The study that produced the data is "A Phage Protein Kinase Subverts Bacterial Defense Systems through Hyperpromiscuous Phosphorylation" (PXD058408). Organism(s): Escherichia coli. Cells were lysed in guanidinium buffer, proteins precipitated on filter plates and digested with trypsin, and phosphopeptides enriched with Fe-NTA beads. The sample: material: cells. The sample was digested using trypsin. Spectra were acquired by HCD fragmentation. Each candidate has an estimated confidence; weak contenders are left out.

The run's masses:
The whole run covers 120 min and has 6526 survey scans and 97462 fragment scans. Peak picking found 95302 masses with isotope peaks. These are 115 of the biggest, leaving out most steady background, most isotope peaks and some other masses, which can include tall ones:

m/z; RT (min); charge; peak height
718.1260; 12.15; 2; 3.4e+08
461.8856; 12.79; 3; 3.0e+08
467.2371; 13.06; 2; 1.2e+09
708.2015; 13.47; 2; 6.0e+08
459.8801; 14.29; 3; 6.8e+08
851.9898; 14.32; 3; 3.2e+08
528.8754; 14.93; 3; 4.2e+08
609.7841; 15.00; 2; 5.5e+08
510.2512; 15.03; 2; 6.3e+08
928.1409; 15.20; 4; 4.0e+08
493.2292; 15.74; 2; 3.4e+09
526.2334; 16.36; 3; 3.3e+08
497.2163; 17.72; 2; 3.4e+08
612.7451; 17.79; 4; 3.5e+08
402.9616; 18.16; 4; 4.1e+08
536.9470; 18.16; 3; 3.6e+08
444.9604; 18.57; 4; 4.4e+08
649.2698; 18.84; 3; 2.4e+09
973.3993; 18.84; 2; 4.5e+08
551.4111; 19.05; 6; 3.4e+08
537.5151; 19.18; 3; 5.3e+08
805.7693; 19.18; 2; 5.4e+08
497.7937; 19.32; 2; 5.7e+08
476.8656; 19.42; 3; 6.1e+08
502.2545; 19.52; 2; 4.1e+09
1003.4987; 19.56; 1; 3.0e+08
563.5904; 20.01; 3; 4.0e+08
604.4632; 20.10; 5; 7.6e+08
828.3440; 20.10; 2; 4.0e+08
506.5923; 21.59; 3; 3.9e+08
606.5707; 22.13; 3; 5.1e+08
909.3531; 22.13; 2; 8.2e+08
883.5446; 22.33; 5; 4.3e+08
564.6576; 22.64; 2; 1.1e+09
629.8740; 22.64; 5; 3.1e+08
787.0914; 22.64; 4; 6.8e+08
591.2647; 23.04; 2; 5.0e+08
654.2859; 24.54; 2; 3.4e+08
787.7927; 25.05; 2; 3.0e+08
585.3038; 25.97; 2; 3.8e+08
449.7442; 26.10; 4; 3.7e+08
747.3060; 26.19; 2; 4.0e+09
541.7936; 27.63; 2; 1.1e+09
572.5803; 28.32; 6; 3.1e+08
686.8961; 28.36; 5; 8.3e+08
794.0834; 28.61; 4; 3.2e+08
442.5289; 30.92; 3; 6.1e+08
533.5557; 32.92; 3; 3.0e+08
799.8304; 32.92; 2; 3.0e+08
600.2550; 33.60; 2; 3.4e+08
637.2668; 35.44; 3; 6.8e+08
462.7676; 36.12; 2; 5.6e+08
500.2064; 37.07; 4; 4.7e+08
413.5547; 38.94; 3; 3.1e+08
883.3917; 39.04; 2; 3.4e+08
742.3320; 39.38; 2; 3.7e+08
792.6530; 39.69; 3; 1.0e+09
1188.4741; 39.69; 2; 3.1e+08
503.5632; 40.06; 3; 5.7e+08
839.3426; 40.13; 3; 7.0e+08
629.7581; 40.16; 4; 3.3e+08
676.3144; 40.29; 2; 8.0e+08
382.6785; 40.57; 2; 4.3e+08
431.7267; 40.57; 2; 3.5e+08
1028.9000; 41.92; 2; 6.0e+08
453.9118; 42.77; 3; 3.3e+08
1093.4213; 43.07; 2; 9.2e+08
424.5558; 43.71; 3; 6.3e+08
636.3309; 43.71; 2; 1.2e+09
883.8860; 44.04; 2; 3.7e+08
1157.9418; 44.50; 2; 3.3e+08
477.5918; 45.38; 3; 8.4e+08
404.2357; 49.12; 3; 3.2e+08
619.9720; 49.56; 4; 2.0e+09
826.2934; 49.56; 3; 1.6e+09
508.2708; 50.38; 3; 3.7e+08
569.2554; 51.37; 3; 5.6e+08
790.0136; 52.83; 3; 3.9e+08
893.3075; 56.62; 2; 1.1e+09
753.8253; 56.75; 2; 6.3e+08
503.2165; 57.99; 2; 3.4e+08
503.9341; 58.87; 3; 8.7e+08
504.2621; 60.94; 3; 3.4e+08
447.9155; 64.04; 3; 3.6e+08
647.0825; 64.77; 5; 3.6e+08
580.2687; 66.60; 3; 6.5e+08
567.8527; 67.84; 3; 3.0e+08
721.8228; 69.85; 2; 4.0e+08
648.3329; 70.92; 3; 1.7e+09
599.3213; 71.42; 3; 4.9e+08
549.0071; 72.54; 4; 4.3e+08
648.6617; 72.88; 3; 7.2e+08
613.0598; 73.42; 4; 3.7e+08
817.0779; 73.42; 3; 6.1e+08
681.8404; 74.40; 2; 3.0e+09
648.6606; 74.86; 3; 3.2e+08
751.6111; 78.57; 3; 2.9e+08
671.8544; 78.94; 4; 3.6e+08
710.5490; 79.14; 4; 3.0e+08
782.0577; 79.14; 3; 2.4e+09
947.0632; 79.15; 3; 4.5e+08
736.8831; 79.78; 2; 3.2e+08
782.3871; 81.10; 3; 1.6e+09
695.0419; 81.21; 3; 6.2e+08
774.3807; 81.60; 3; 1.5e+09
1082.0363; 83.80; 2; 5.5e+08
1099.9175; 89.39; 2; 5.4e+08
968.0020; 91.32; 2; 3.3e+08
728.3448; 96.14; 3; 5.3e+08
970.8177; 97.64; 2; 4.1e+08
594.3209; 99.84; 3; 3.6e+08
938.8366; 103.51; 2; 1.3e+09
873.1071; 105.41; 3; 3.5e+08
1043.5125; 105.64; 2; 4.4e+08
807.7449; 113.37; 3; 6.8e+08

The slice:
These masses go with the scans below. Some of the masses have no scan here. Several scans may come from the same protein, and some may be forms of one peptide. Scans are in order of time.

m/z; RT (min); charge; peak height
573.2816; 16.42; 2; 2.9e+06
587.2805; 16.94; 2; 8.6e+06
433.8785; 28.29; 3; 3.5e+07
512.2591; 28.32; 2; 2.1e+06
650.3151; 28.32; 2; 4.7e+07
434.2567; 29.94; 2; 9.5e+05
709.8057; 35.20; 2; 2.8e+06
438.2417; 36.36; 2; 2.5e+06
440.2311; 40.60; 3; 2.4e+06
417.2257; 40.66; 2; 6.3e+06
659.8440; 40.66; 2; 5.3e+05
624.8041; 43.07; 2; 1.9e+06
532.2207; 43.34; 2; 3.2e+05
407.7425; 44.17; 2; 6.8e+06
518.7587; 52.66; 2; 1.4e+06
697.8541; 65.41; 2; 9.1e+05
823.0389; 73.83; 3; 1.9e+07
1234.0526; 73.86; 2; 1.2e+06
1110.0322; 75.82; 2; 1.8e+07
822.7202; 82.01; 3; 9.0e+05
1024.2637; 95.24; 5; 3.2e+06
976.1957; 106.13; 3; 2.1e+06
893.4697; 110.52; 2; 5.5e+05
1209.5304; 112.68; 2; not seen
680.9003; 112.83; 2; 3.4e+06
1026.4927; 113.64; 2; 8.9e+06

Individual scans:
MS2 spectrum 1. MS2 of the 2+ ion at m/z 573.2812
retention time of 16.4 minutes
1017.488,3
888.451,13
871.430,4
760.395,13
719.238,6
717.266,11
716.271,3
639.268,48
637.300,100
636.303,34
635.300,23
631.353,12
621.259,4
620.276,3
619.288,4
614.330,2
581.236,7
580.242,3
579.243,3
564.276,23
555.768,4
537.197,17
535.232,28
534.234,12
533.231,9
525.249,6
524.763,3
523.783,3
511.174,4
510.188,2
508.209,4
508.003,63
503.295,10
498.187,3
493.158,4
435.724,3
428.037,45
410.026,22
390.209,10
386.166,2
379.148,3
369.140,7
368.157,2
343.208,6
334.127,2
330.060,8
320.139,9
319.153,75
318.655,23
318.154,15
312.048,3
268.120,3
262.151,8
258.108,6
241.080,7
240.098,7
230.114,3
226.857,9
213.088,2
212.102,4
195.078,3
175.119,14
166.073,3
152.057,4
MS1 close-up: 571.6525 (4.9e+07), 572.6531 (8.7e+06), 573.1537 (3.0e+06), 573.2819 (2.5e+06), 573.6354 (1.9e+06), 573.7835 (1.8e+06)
Interpretation: QEQEQLQSR
Confidence in the match: 99%
Peak annotations: 564.276 precursor-H2O^2; 175.119 y_1; 888.451 y_7; 760.395 y_6; 631.353 y_5; 503.295 y_4; 390.209 y_3; 262.151 y_2; 241.080 b_2-NH3; 369.140 b_3-NH3; 240.098 b_2-H2O; 258.108 b_2; 871.430 y_7-NH3; 498.187 b_4-NH3; 230.114 a_2; 435.724 y_7-H2O^2; 1017.488 y_8; 614.330 y_5-NH3; 368.157 b_3-H2O; 386.166 b_3

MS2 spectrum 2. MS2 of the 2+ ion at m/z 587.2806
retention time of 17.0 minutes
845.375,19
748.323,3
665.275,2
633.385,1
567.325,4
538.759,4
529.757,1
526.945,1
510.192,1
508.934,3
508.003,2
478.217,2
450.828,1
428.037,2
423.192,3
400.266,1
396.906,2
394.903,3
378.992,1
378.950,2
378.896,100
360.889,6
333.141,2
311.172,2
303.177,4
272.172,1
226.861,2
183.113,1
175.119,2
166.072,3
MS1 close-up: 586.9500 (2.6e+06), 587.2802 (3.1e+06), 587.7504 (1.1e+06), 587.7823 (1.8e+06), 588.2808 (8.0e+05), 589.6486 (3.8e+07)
Interpretation: LSQPGGSEDQR
Confidence in the match: 90%
Peak annotations: 845.375 y_8; 303.177 y_2; 423.192 y_8^2; 748.323 y_7; 175.119 y_1; 478.217 y_9-H2O^2; 311.172 b_3-H2O; 183.113 b_2-H2O

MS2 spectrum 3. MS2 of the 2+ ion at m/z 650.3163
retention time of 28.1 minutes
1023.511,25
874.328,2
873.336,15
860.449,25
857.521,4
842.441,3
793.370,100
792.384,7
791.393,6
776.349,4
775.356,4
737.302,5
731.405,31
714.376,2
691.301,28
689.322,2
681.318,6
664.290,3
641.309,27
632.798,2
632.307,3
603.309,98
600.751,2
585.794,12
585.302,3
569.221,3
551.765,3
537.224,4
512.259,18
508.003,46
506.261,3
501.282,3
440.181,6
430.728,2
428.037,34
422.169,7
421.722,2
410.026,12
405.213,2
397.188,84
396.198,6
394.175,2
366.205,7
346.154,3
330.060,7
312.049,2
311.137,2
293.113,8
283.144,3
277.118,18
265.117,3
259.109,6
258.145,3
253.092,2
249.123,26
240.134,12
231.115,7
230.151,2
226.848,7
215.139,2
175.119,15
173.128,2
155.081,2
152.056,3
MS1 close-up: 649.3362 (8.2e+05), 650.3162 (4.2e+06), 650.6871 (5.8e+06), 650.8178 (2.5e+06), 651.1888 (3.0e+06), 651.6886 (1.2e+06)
Interpretation: EFYEKPTTER
Confidence in the match: 99%
Peak annotations: 603.309 y_5; 731.405 y_6; 641.309 precursor-H2O^2; 249.123 a_2; 860.449 y_7; 1023.511 y_8; 512.259 y_8^2; 277.118 b_2; 175.119 y_1; 240.134 internal EK-H2O; 585.794 y_9^2; 293.113 internal YE; 366.205 y_6^2; 422.169 b_3-H2O; 440.181 b_3; 259.109 b_2-H2O; 585.302 y_5-H2O; 265.117 internal YE-CO; 506.261 y_4; 258.145 internal EK; 283.144 internal FY-CO; 569.221 b_4; 842.441 y_7-H2O; 421.722 y_7-H2O^2; 405.213 y_3; 230.151 internal EK-CO; 714.376 y_6-NH3; 430.728 y_7^2; 311.137 internal FY

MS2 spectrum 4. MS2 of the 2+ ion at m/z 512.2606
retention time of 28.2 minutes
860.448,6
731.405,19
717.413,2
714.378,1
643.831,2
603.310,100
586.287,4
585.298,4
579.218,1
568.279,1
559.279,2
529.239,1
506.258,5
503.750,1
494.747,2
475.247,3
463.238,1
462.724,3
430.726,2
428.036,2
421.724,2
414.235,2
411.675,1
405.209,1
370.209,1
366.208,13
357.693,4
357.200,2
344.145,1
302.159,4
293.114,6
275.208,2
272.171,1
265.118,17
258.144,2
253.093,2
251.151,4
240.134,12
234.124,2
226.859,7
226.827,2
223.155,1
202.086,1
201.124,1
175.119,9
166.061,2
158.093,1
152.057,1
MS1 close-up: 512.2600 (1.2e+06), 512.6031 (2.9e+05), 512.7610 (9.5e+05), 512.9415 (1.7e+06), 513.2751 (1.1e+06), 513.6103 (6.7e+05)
Compared with scan 3, this peptide measures about 276.11 Da lighter. The two peak together, so the shorter may have broken off the longer in the ion source. The peaks in common include that scan's y_1, y_3, y_4, y_5, y_6, y_6^2, y_7 and y_7^2. Moved by the same mass: scan 3's b_4 to 293.114 (b_2 here).
Interpretation: YEKPTTER
Confidence in the match: 99%
Peak annotations: 603.310 y_5; 731.405 y_6; 265.118 a_2; 366.208 y_6^2; 240.134 internal EK-H2O; 175.119 y_1; 860.448 y_7; 293.114 b_2; 506.258 y_4; 586.287 y_5-NH3; 585.298 y_5-H2O; 302.159 y_5^2; 357.693 y_6-NH3^2; 421.724 y_7-H2O^2; 357.200 y_6-H2O^2; 258.144 internal EK; 430.726 y_7^2; 405.209 y_3; 714.378 y_6-NH3; 503.750 precursor-NH3^2; 158.093 y_1-NH3

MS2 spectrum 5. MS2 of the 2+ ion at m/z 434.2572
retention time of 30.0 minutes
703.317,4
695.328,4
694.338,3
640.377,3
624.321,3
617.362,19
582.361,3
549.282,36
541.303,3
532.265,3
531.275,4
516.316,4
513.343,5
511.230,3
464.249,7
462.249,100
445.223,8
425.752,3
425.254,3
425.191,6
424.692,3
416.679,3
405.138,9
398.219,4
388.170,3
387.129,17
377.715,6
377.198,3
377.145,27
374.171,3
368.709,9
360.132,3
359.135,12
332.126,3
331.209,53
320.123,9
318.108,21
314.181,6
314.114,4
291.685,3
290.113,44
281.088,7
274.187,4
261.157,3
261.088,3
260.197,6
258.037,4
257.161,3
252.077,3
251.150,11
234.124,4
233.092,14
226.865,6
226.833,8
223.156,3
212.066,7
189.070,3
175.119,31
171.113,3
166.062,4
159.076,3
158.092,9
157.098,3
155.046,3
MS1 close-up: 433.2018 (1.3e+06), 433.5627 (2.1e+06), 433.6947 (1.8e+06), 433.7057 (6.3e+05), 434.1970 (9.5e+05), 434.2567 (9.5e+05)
Interpretation: LHTVLER
Confidence in the match: 95%
Peak annotations: 175.119 y_1; 617.362 y_5; 251.150 b_2; 158.092 y_1-NH3; 368.709 y_6-H2O^2; 377.715 y_6^2; 516.316 y_4; 425.752 precursor-H2O^2 iso1; 223.156 a_2; 425.254 precursor-H2O^2

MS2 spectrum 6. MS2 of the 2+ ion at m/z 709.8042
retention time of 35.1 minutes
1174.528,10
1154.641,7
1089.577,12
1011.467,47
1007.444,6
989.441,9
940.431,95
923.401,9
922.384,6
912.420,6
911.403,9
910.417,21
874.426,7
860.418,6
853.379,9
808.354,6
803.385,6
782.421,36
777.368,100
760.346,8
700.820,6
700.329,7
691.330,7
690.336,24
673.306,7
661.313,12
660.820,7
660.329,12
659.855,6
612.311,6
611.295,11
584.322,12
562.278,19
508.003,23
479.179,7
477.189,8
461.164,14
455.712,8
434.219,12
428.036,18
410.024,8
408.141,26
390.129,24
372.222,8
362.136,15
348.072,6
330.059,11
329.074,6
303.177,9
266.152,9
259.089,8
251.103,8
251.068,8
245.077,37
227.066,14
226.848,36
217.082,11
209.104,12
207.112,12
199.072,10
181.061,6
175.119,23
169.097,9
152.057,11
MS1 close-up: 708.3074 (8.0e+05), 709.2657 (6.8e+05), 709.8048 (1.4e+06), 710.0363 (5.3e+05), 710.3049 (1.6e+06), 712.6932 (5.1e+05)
Interpretation: EDYAYSQQMQR
Confidence in the match: 99%
Peak annotations: 777.368 y_6; 940.431 y_7; 1011.467 y_8; 245.077 b_2; 408.141 b_3; 390.129 b_3-H2O; 690.336 y_5; 175.119 y_1; 562.278 y_4; 461.164 b_4-H2O; 227.066 b_2-H2O; 434.219 y_3; 217.082 a_2; 1174.528 y_9; 303.177 y_2; 923.401 y_7-NH3; 251.103 internal YS; 760.346 y_6-NH3; 479.179 b_4; 673.306 y_5-NH3

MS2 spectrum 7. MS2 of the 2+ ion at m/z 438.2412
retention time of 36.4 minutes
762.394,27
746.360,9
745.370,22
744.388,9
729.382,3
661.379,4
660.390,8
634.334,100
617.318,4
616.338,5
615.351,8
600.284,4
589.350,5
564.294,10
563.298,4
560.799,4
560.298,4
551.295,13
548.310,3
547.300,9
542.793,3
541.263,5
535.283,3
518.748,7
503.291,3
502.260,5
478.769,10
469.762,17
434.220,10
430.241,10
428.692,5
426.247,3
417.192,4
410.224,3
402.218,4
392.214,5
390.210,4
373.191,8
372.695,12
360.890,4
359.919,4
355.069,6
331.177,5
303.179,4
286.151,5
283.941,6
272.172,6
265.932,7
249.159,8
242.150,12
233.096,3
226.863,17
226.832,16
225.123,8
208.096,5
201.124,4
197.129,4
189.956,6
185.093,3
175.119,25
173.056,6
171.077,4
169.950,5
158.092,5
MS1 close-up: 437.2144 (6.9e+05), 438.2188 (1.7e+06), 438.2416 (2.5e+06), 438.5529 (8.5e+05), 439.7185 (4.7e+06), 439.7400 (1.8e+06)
Interpretation: IQSLMQR
Confidence in the match: 99%
Peak annotations: 634.334 y_5; 762.394 y_6; 175.119 y_1; 745.370 y_6-NH3; 242.150 b_2; 372.695 y_6-H2O^2; 434.220 y_3; 744.388 y_6-H2O; 547.300 y_4; 225.123 b_2-NH3; 373.191 y_6-NH3^2; 286.151 y_2-NH3; 158.092 y_1-NH3; 303.179 y_2; 417.192 y_3-NH3; 201.124 internal SL

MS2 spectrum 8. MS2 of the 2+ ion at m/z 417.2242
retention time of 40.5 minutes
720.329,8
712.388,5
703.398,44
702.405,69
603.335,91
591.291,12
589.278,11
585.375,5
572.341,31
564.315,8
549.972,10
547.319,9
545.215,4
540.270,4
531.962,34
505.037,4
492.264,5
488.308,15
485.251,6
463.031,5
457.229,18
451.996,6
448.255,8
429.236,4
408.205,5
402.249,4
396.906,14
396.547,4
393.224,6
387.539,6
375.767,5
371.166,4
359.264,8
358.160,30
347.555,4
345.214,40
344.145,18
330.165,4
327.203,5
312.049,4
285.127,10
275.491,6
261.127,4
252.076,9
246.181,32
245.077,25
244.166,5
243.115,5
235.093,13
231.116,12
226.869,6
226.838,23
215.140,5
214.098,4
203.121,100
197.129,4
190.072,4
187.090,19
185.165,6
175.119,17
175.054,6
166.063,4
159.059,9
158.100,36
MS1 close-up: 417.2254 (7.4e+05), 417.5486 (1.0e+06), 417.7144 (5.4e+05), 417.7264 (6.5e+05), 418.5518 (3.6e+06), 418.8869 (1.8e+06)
Interpretation: MVDEIVK
Confidence in the match: 99%
Peak annotations: 203.121 a_2; 603.335 y_5; 702.405 y_6; 246.181 y_2; 358.160 internal DEI; 344.145 internal VDE; 457.229 internal VDEI; 488.308 y_4; 231.116 b_2; 359.264 y_3

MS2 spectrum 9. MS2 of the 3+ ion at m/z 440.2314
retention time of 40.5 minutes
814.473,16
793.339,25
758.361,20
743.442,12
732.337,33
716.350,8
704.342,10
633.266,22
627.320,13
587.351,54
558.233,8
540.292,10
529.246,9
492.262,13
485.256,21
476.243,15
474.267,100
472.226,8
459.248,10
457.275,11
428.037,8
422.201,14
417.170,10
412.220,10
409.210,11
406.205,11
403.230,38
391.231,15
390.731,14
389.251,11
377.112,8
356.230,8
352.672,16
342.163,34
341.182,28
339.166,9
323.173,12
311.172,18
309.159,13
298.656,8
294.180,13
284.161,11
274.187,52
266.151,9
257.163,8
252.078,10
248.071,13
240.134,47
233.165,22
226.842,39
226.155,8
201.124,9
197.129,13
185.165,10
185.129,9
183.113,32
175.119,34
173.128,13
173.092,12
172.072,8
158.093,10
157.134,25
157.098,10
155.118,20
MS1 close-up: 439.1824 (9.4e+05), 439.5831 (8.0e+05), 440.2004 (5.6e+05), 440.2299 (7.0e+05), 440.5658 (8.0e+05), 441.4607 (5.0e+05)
Interpretation: SC[Carbamidomethyl]EKAGVLAEVR
Confidence in the match: 99%
Peak annotations: 474.267 y_4; 587.351 y_5; 274.187 y_2; 403.230 y_3; 175.119 y_1; 732.337 b_7; 633.266 b_6; 814.473 y_8; 248.071 b_2; 294.180 y_5^2; 743.442 y_7; 704.342 a_7; 158.093 y_1-NH3; 356.230 internal KAGV; 377.112 b_3; 257.163 y_2-NH3; 558.233 b_5-H2O

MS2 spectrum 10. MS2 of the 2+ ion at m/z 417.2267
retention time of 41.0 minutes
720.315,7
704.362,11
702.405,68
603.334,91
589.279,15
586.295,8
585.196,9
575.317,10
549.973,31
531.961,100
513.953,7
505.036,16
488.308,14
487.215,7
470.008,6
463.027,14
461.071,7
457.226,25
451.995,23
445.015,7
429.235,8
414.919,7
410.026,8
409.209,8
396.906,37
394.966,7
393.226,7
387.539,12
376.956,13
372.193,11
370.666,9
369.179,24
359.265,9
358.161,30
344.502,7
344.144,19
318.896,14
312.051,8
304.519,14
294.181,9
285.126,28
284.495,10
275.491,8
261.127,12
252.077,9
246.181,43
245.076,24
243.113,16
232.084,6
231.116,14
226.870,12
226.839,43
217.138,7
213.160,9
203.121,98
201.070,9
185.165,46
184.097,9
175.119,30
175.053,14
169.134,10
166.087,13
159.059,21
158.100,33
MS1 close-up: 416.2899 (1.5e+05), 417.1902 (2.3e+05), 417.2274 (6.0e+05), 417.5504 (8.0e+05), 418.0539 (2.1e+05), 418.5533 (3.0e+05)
The same precursor as scan 8. Shared peaks include that scan's b_2, y_2, y_3, y_4, y_5 and y_6.
Interpretation: MVDEIVK
Confidence in the match: 99%
Peak annotations: 203.121 a_2; 603.334 y_5; 702.405 y_6; 246.181 y_2; 358.161 internal DEI; 457.226 internal VDEI; 344.144 internal VDE; 231.116 b_2; 488.308 y_4; 359.265 y_3

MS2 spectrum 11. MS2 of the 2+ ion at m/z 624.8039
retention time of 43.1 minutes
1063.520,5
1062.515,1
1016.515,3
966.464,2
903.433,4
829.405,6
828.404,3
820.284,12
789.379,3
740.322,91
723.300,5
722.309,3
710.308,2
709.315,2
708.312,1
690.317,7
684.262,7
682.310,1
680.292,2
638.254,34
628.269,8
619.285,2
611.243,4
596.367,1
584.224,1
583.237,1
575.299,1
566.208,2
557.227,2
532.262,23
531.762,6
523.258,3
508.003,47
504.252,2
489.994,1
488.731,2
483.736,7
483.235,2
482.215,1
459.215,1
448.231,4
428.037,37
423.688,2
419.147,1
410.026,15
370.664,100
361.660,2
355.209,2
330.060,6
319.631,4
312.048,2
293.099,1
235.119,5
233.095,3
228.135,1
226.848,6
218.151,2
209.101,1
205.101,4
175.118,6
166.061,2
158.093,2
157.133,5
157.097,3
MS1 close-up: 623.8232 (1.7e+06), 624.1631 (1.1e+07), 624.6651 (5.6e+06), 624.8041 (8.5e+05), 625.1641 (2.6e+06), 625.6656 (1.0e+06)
Interpretation: TMLNVADNSGAR
Confidence in the match: 85%
Other candidates: none of these [15%]
Peak annotations: 690.317 y_7; 175.118 y_1; 903.433 y_9; 205.101 a_2; 1016.515 y_10; 789.379 y_8; 233.095 b_2; 619.285 y_6; 158.093 y_1-NH3; 504.252 y_5

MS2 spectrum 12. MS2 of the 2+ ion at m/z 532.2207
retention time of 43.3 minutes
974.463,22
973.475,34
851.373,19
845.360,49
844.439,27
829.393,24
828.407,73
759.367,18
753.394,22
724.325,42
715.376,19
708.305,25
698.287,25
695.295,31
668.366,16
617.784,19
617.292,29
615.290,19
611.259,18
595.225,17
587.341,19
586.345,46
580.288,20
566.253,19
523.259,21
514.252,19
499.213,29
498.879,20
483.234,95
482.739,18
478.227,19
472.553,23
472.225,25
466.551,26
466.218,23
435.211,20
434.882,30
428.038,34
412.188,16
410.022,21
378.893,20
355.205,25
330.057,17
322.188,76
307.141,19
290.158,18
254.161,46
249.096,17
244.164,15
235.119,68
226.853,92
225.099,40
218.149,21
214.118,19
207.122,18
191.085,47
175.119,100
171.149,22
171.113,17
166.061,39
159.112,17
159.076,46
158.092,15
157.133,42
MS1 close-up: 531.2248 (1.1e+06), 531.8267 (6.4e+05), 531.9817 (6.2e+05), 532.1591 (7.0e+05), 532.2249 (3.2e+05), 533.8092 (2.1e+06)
Interpretation: SMFNNYC[Carbamidomethyl]K
Confidence in the match: 90%
Peak annotations: 845.360 y_6; 191.085 a_2; 698.287 y_5; 307.141 y_2

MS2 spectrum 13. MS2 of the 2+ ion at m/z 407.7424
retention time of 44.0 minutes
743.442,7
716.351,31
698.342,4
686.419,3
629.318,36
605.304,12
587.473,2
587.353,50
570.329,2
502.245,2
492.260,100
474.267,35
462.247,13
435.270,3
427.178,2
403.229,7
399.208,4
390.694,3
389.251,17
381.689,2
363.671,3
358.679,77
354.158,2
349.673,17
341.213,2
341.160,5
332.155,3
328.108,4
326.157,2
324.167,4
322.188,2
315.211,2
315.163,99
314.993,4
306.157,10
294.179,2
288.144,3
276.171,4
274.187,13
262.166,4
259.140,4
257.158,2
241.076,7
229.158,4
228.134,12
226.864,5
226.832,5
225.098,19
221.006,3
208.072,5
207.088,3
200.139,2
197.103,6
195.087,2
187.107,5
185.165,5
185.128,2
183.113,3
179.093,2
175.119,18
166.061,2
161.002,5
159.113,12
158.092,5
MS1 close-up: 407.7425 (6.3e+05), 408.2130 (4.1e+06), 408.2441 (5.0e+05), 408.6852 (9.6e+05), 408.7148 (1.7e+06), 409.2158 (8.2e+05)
Compared with scan 9, this peptide measures about 504.20 Da lighter. Recurring here: scan 9's y_1, y_2, y_3, y_4, y_5, y_5^2 and y_7. Moved by the same mass: scan 9's b_7 to 228.134 (b_3 here).
Interpretation: AGVLAEVR
Confidence in the match: 99%
Peak annotations: 587.353 y_5; 474.267 y_4; 175.119 y_1; 274.187 y_2; 228.134 b_3; 743.442 y_7; 403.229 y_3; 158.092 y_1-NH3; 686.419 y_6; 294.179 y_5^2; 257.158 y_2-NH3; 200.139 a_3; 570.329 y_5-NH3

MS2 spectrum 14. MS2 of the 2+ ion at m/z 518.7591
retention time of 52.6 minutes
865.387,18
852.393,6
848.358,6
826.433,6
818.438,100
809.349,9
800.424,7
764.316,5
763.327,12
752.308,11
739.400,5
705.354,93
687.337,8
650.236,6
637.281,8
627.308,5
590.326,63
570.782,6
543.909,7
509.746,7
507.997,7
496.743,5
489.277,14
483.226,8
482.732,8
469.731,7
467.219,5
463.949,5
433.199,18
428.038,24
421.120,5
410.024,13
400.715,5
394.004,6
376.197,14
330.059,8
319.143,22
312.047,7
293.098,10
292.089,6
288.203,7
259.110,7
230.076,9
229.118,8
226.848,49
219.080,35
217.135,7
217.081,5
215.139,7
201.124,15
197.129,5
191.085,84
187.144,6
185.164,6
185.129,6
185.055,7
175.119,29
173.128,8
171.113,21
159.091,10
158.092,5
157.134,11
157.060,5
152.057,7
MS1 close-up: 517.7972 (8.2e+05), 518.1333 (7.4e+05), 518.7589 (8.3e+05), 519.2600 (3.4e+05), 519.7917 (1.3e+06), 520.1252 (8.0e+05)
Interpretation: SMLDTINSR
Confidence in the match: 99%
Peak annotations: 818.438 y_7; 705.354 y_6; 191.085 a_2; 590.326 y_5; 219.080 b_2; 175.119 y_1; 201.124 internal LD-CO; 489.277 y_4; 376.197 y_3; 687.337 y_6-H2O; 229.118 internal LD; 509.746 precursor-H2O^2; 215.139 internal TI; 800.424 y_7-H2O; 187.144 internal TI-CO; 197.129 internal TI-H2O; 158.092 y_1-NH3; 217.081 internal DT; 400.715 y_7-H2O^2

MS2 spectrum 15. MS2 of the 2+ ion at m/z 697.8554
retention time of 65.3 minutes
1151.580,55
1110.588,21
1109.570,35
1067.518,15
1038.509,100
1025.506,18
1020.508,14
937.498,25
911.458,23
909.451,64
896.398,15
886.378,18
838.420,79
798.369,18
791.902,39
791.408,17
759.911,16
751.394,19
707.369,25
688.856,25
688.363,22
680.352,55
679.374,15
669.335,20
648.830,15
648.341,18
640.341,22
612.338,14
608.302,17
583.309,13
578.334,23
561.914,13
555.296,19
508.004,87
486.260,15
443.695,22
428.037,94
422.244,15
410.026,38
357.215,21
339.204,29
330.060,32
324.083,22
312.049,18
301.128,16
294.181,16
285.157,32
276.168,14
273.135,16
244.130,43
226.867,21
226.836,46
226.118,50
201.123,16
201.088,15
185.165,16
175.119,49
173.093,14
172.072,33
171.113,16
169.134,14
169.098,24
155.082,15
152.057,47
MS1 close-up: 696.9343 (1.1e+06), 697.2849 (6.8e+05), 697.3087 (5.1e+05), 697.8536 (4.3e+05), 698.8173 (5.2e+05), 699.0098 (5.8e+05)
Interpretation: DKLEAMEGVQFK
Confidence in the match: 99%
Peak annotations: 1038.509 y_9; 838.420 y_7; 909.451 y_8; 1151.580 y_10; 226.118 b_2-H2O; 244.130 b_2; 285.157 internal GVQ; 339.204 b_3-H2O; 688.856 precursor-H2O^2; 707.369 y_6; 578.334 y_5; 640.341 y_11^2; 357.215 b_3; 294.181 y_2; 422.244 y_3; 486.260 b_4

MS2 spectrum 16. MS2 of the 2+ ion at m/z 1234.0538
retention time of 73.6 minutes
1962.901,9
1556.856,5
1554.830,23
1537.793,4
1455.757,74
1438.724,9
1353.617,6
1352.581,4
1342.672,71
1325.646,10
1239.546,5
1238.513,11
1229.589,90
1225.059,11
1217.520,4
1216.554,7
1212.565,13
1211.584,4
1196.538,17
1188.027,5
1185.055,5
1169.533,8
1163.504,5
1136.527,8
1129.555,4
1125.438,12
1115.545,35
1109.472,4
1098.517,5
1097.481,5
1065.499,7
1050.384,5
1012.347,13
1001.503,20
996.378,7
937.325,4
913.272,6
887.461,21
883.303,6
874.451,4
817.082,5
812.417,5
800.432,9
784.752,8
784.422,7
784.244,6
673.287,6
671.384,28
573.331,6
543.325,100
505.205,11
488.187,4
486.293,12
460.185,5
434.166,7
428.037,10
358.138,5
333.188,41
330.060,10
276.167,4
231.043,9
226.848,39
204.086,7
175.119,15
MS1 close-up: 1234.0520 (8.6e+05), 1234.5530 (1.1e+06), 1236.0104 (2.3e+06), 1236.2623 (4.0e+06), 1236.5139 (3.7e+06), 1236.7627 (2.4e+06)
Interpretation: FDGNAC[Glutathione]VLLNNNSEQPIGTR
Confidence in the match: 90%
Peak annotations: 543.325 y_5; 1229.589 y_11; 1455.757 y_13; 1342.672 y_12; 333.188 y_3; 1115.545 y_10; 671.384 y_6; 1554.830 y_14; 887.461 y_8; 1001.503 y_9; 175.119 y_1; 1212.565 y_11-NH3; 1012.347 b_7; 1125.438 b_8; 505.205 b_5; 1225.059 precursor-H2O^2; 1238.513 b_9; 1325.646 y_12-NH3; 800.432 y_7; 1962.901 y_15; 1438.724 y_13-NH3; 1065.499 y_17-H2O^2; 434.166 b_4; 913.272 b_6; 1098.517 y_10-NH3; 358.138 internal DGNA; 1537.793 y_14-NH3; 1211.584 y_11-H2O; 276.167 y_2

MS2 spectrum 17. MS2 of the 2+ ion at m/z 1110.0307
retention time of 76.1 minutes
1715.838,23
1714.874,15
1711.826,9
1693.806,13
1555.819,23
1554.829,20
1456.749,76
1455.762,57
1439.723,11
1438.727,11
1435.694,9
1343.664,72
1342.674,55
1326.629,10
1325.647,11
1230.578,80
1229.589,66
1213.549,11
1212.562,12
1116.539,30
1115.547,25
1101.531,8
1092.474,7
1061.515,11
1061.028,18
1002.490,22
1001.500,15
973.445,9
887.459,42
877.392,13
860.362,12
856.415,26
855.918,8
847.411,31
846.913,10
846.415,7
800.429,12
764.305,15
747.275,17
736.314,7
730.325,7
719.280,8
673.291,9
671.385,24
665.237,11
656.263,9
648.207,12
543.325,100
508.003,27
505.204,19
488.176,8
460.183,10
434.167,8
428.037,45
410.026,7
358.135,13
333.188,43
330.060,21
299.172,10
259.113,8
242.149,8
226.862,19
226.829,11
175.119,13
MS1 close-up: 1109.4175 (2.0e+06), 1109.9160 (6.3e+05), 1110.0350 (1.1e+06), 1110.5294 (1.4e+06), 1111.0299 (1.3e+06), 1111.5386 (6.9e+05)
Compared with scan 16, the neutral mass is about 248.05 Da lighter. Shared peaks include that scan's y_7, y_8, y_9, y_10, y_11, y_12, y_13 and y_14. Moved by the same mass: that scan's b_6 to 665.237, b_7 to 764.305, b_8 to 877.392, y_15 to 1714.874.
Interpretation: FDGNAC[Carbamidomethyl]VLLNNNSEQPIGTR
Confidence in the match: 99%
Peak annotations: 543.325 y_5; 1229.589 y_11; 1455.762 y_13; 1342.674 y_12; 333.188 y_3; 887.459 y_8; 1115.547 y_10; 671.385 y_6; 1554.829 y_14; 505.204 b_5; 747.275 b_7-NH3; 1714.874 y_15; 1001.500 y_9; 764.305 b_7; 175.119 y_1; 877.392 b_8; 358.135 internal DGNA; 648.207 b_6-NH3; 800.429 y_7; 1212.562 y_11-NH3; 860.362 b_8-NH3; 1439.723 y_13-NH3 iso1; 1438.727 y_13-NH3; 665.237 b_6; 1325.647 y_12-NH3; 973.445 b_9-NH3; 434.167 b_4; 488.176 b_5-NH3; 736.314 a_7

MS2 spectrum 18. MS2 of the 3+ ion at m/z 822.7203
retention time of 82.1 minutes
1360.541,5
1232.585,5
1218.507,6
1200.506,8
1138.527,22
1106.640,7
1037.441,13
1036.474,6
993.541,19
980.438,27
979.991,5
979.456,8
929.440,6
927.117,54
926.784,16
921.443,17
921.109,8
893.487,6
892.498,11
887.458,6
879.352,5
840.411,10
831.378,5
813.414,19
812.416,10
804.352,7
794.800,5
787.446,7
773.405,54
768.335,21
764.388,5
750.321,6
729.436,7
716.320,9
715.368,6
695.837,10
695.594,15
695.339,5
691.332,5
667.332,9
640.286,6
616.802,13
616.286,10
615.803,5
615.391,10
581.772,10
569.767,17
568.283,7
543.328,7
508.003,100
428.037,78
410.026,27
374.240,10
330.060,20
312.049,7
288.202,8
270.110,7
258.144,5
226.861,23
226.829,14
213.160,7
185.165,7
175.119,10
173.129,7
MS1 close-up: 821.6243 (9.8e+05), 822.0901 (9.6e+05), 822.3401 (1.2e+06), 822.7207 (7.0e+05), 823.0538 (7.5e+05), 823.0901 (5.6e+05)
Interpretation: ELHMEQPGDYC[Carbamidomethyl]ITYNGALVQK
Confidence in the match: 90%
Peak annotations: 768.335 b_6; 993.541 y_9; 1037.441 b_9; 892.498 y_8; 374.240 y_3; 615.391 y_6; 1200.506 b_10; 1106.640 y_10; 729.436 y_7; 750.321 b_6-H2O; 715.368 y_12^2; 640.286 b_5; 1360.541 b_11; 258.144 y_2-NH3

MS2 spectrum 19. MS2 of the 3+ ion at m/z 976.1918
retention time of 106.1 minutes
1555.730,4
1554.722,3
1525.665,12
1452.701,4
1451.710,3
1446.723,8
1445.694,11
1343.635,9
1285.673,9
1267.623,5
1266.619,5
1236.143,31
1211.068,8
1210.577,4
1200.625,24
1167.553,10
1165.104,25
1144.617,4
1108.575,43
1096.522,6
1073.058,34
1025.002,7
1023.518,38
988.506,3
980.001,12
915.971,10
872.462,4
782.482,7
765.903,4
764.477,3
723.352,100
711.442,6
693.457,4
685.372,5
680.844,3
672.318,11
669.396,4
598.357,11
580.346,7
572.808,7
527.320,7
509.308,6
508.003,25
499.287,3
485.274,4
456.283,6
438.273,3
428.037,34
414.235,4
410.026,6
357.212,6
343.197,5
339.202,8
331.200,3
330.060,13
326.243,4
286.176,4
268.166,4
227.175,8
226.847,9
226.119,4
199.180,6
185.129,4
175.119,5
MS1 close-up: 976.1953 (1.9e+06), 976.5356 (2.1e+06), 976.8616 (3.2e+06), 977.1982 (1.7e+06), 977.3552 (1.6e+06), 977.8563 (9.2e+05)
Interpretation: LATAVAALAVSQSNVGITDRPQLAAMMAR
Confidence in the match: 99%
Peak annotations: 1108.575 y_21^2; 1023.518 y_19^2; 1073.058 y_20^2; 1236.143 y_24^2; 1165.104 y_22^2; 1200.625 y_23^2; 980.001 y_18^2; 598.357 b_7; 915.971 y_17^2; 1343.635 y_12-NH3; 1285.673 y_25^2; 339.202 b_4-H2O; 580.346 b_7-H2O; 572.808 y_10^2; 527.320 b_6; 782.482 b_9; 711.442 b_8; 357.212 b_4; 456.283 b_5; 509.308 b_6-H2O; 175.119 y_1; 343.197 internal ATAV; 765.903 y_14^2; 286.176 b_3; 872.462 y_16^2; 268.166 b_3-H2O; 1144.617 y_10; 185.129 b_2; 226.119 internal PQ; 438.273 b_5-H2O; 680.844 y_12^2; 764.477 b_9-H2O; 988.506 y_9

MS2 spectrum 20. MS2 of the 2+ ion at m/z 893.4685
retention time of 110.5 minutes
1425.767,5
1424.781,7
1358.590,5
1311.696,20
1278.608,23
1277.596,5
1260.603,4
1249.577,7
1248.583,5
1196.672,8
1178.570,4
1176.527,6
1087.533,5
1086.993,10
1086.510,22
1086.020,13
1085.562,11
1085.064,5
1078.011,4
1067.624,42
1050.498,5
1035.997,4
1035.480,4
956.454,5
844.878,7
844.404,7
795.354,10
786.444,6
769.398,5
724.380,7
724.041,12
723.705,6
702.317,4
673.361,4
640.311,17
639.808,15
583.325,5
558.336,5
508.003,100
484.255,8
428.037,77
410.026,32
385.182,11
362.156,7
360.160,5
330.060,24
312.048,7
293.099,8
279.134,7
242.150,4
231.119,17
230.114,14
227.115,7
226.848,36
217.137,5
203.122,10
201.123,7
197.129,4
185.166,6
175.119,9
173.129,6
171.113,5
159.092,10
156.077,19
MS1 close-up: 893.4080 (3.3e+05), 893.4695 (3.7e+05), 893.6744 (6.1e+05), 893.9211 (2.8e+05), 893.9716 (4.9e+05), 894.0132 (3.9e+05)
Interpretation: VMMIDEPAILDQAIAR
Confidence in the match: 99%
Peak annotations: 1067.624 y_10; 1311.696 y_12; 231.119 b_2; 203.122 a_2; 175.119 y_1; 1196.672 y_11; 1424.781 y_13; 362.156 b_3; 786.444 y_7; 769.398 y_14-H2O^2; 558.336 y_5; 673.361 y_6

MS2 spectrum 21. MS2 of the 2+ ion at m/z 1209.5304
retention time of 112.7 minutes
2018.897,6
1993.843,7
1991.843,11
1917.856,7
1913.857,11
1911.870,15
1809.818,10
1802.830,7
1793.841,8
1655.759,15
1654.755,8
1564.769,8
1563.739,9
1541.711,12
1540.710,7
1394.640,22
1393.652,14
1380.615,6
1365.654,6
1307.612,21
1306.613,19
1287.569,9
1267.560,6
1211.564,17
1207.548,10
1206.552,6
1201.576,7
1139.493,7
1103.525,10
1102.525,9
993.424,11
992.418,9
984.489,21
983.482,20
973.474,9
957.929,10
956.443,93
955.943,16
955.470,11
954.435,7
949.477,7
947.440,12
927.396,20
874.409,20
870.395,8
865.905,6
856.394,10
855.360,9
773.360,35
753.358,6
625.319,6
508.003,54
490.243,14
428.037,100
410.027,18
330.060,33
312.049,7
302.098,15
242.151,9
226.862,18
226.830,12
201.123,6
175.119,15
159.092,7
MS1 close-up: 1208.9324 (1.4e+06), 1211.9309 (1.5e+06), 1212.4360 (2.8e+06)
Interpretation: DGEVTDFNFSGFEVTPADWER
Confidence in the match: 99%
Peak annotations: 956.443 y_8-NH3; 773.360 y_6; 1307.612 y_11 iso1; 874.409 y_7; 1306.613 y_11; 175.119 y_1; 302.098 b_3; 1655.759 y_14 iso1; 1393.652 y_12; 490.243 y_3; 1541.711 y_13 iso1; 955.470 y_8-H2O; 856.394 y_7-H2O; 1103.525 y_9 iso1; 973.474 y_8; 1102.525 y_9; 1654.755 y_14; 159.092 immonium W; 1540.710 y_13

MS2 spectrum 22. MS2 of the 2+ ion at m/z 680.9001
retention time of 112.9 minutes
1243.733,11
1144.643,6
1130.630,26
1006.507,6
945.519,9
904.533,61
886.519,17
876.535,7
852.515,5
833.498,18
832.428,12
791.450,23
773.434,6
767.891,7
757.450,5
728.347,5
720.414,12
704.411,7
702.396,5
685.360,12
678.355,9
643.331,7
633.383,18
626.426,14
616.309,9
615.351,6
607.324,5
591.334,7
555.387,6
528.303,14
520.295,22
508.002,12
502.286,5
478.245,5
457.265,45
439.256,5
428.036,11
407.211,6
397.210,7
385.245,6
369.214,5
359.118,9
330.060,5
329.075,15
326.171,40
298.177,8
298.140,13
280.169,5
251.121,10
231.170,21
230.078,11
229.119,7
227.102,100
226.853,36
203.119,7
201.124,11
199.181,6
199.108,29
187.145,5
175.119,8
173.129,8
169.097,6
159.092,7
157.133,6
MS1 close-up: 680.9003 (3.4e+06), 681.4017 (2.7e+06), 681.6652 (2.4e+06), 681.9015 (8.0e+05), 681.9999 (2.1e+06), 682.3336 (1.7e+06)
Interpretation: FMKIISLAPEVL
Confidence in the match: 99%
Peak annotations: 904.533 b_8; 457.265 y_4; 326.171 internal PEV; 1130.630 b_10; 520.295 b_4; 231.170 y_2; 633.383 b_5; 833.498 b_7; 886.519 b_8-H2O; 528.303 y_5; 298.140 internal APE; 720.414 b_6; 251.121 a_2; 876.535 a_8; 397.210 internal APEV; 385.245 internal ISLA; 615.351 b_11^2; 407.211 b_3; 502.286 b_4-H2O; 702.396 b_6-H2O; 369.214 internal SLAP; 439.256 y_4-H2O

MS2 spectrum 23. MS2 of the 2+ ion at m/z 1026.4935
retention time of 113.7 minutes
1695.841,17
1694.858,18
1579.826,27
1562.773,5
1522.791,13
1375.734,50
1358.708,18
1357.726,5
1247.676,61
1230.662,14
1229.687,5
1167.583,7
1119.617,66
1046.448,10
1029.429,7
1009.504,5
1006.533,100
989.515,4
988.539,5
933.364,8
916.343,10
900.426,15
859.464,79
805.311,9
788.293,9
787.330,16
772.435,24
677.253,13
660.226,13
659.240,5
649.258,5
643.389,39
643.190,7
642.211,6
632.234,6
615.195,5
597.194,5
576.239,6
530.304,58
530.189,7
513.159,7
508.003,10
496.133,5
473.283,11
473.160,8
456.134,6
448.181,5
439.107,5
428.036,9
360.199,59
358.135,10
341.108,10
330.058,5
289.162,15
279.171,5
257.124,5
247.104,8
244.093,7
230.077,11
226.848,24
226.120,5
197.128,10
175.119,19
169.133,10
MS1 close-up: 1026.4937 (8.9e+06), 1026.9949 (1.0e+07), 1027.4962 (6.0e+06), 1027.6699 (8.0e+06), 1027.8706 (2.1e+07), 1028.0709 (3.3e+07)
Interpretation: DNQDGFQQLFSELGIANR
Confidence in the match: 99%
Peak annotations: 1006.533 y_9; 859.464 y_8; 1119.617 y_10; 1247.676 y_11; 360.199 y_3; 530.304 y_5; 1375.734 y_12; 643.389 y_6; 1579.826 y_14; 772.435 y_7; 175.119 y_1; 1694.858 y_15; 1358.708 y_12-NH3; 289.162 y_2; 1522.791 y_13; 677.253 b_6; 660.226 b_6-NH3; 230.077 b_2; 473.283 y_4; 358.135 b_3; 1046.448 b_9; 916.343 b_8-NH3; 341.108 b_3-NH3; 805.311 b_7; 933.364 b_8; 473.160 b_4; 513.159 b_5-NH3; 530.189 b_5; 244.093 internal QD; 1029.429 b_9-NH3; 456.134 b_4-NH3; 649.258 a_6; 257.124 internal QQ; 448.181 internal QDGF; 659.240 b_6-H2O; 1357.726 y_12-H2O

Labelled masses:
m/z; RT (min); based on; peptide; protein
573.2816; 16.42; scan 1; QEQEQLQSR; mukB
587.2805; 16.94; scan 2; LSQPGGSEDQR; mukB
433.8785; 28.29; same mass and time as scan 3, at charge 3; EFYEKPTTER; rpsU
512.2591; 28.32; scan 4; YEKPTTER; rpsU
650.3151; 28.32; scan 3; EFYEKPTTER; rpsU
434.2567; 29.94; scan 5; LHTVLER; hslU
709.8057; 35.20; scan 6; EDYAYSQQMQR; mukB
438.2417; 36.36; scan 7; IQSLMQR; mukB
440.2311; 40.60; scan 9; SC[Carbamidomethyl]EKAGVLAEVR; rpsU
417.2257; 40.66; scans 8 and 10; MVDEIVK; -
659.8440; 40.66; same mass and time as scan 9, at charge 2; SC[Carbamidomethyl]EKAGVLAEVR; rpsU
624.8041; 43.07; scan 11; TMLNVADNSGAR; rplN
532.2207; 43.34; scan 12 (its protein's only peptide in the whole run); SMFNNYC[Carbamidomethyl]K; azuC (rests on one peptide)
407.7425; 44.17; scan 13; AGVLAEVR; rpsU
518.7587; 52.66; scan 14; SMLDTINSR; mukB
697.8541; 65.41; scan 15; DKLEAMEGVQFK; mukB
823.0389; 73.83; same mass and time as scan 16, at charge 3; FDGNAC[Glutathione]VLLNNNSEQPIGTR; rplN
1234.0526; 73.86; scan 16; FDGNAC[Glutathione]VLLNNNSEQPIGTR; rplN
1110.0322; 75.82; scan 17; FDGNAC[Carbamidomethyl]VLLNNNSEQPIGTR; rplN
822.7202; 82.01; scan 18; ELHMEQPGDYC[Carbamidomethyl]ITYNGALVQK; yidA
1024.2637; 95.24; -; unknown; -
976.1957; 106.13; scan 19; LATAVAALAVSQSNVGITDRPQLAAMMAR; fruK
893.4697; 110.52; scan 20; VMMIDEPAILDQAIAR; yidA
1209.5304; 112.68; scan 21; DGEVTDFNFSGFEVTPADWER; fruK
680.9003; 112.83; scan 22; FMKIISLAPEVL; rplN
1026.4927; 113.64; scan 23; DNQDGFQQLFSELGIANR; fruK

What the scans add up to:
- Scans 1, 2, 6, 7, 14 and 15: 6 peptides of Chromosome partition protein MukB (mukB, Q8XDG0). These scans cover residues 88-96, 155-166, 585-600, 663-673 and 941-951 of its 1486 residues.
- Scans 3, 4, 9 and 13: 4 peptides of Small ribosomal subunit protein bS21 (rpsU, P68681). These scans cover residues 22-33 and 36-45 of its 71 residues.
- Scans 11, 16, 17 and 22: 3 peptides of Large ribosomal subunit protein uL14 (rplN, P0ADY5). These scans cover residues 6-17, 79-98 and 112-123 of its 123 residues.
- Scans 18 and 20: 2 peptides of Sugar phosphatase YidA (yidA, P0A8Y5). These scans cover residues 56-76 and 154-169 of its 270 residues.
- Scans 19, 21 and 23: 3 peptides of 1-phosphofructokinase (fruK, P0AEX1). These scans cover residues 65-82, 100-120 and 277-305 of its 312 residues.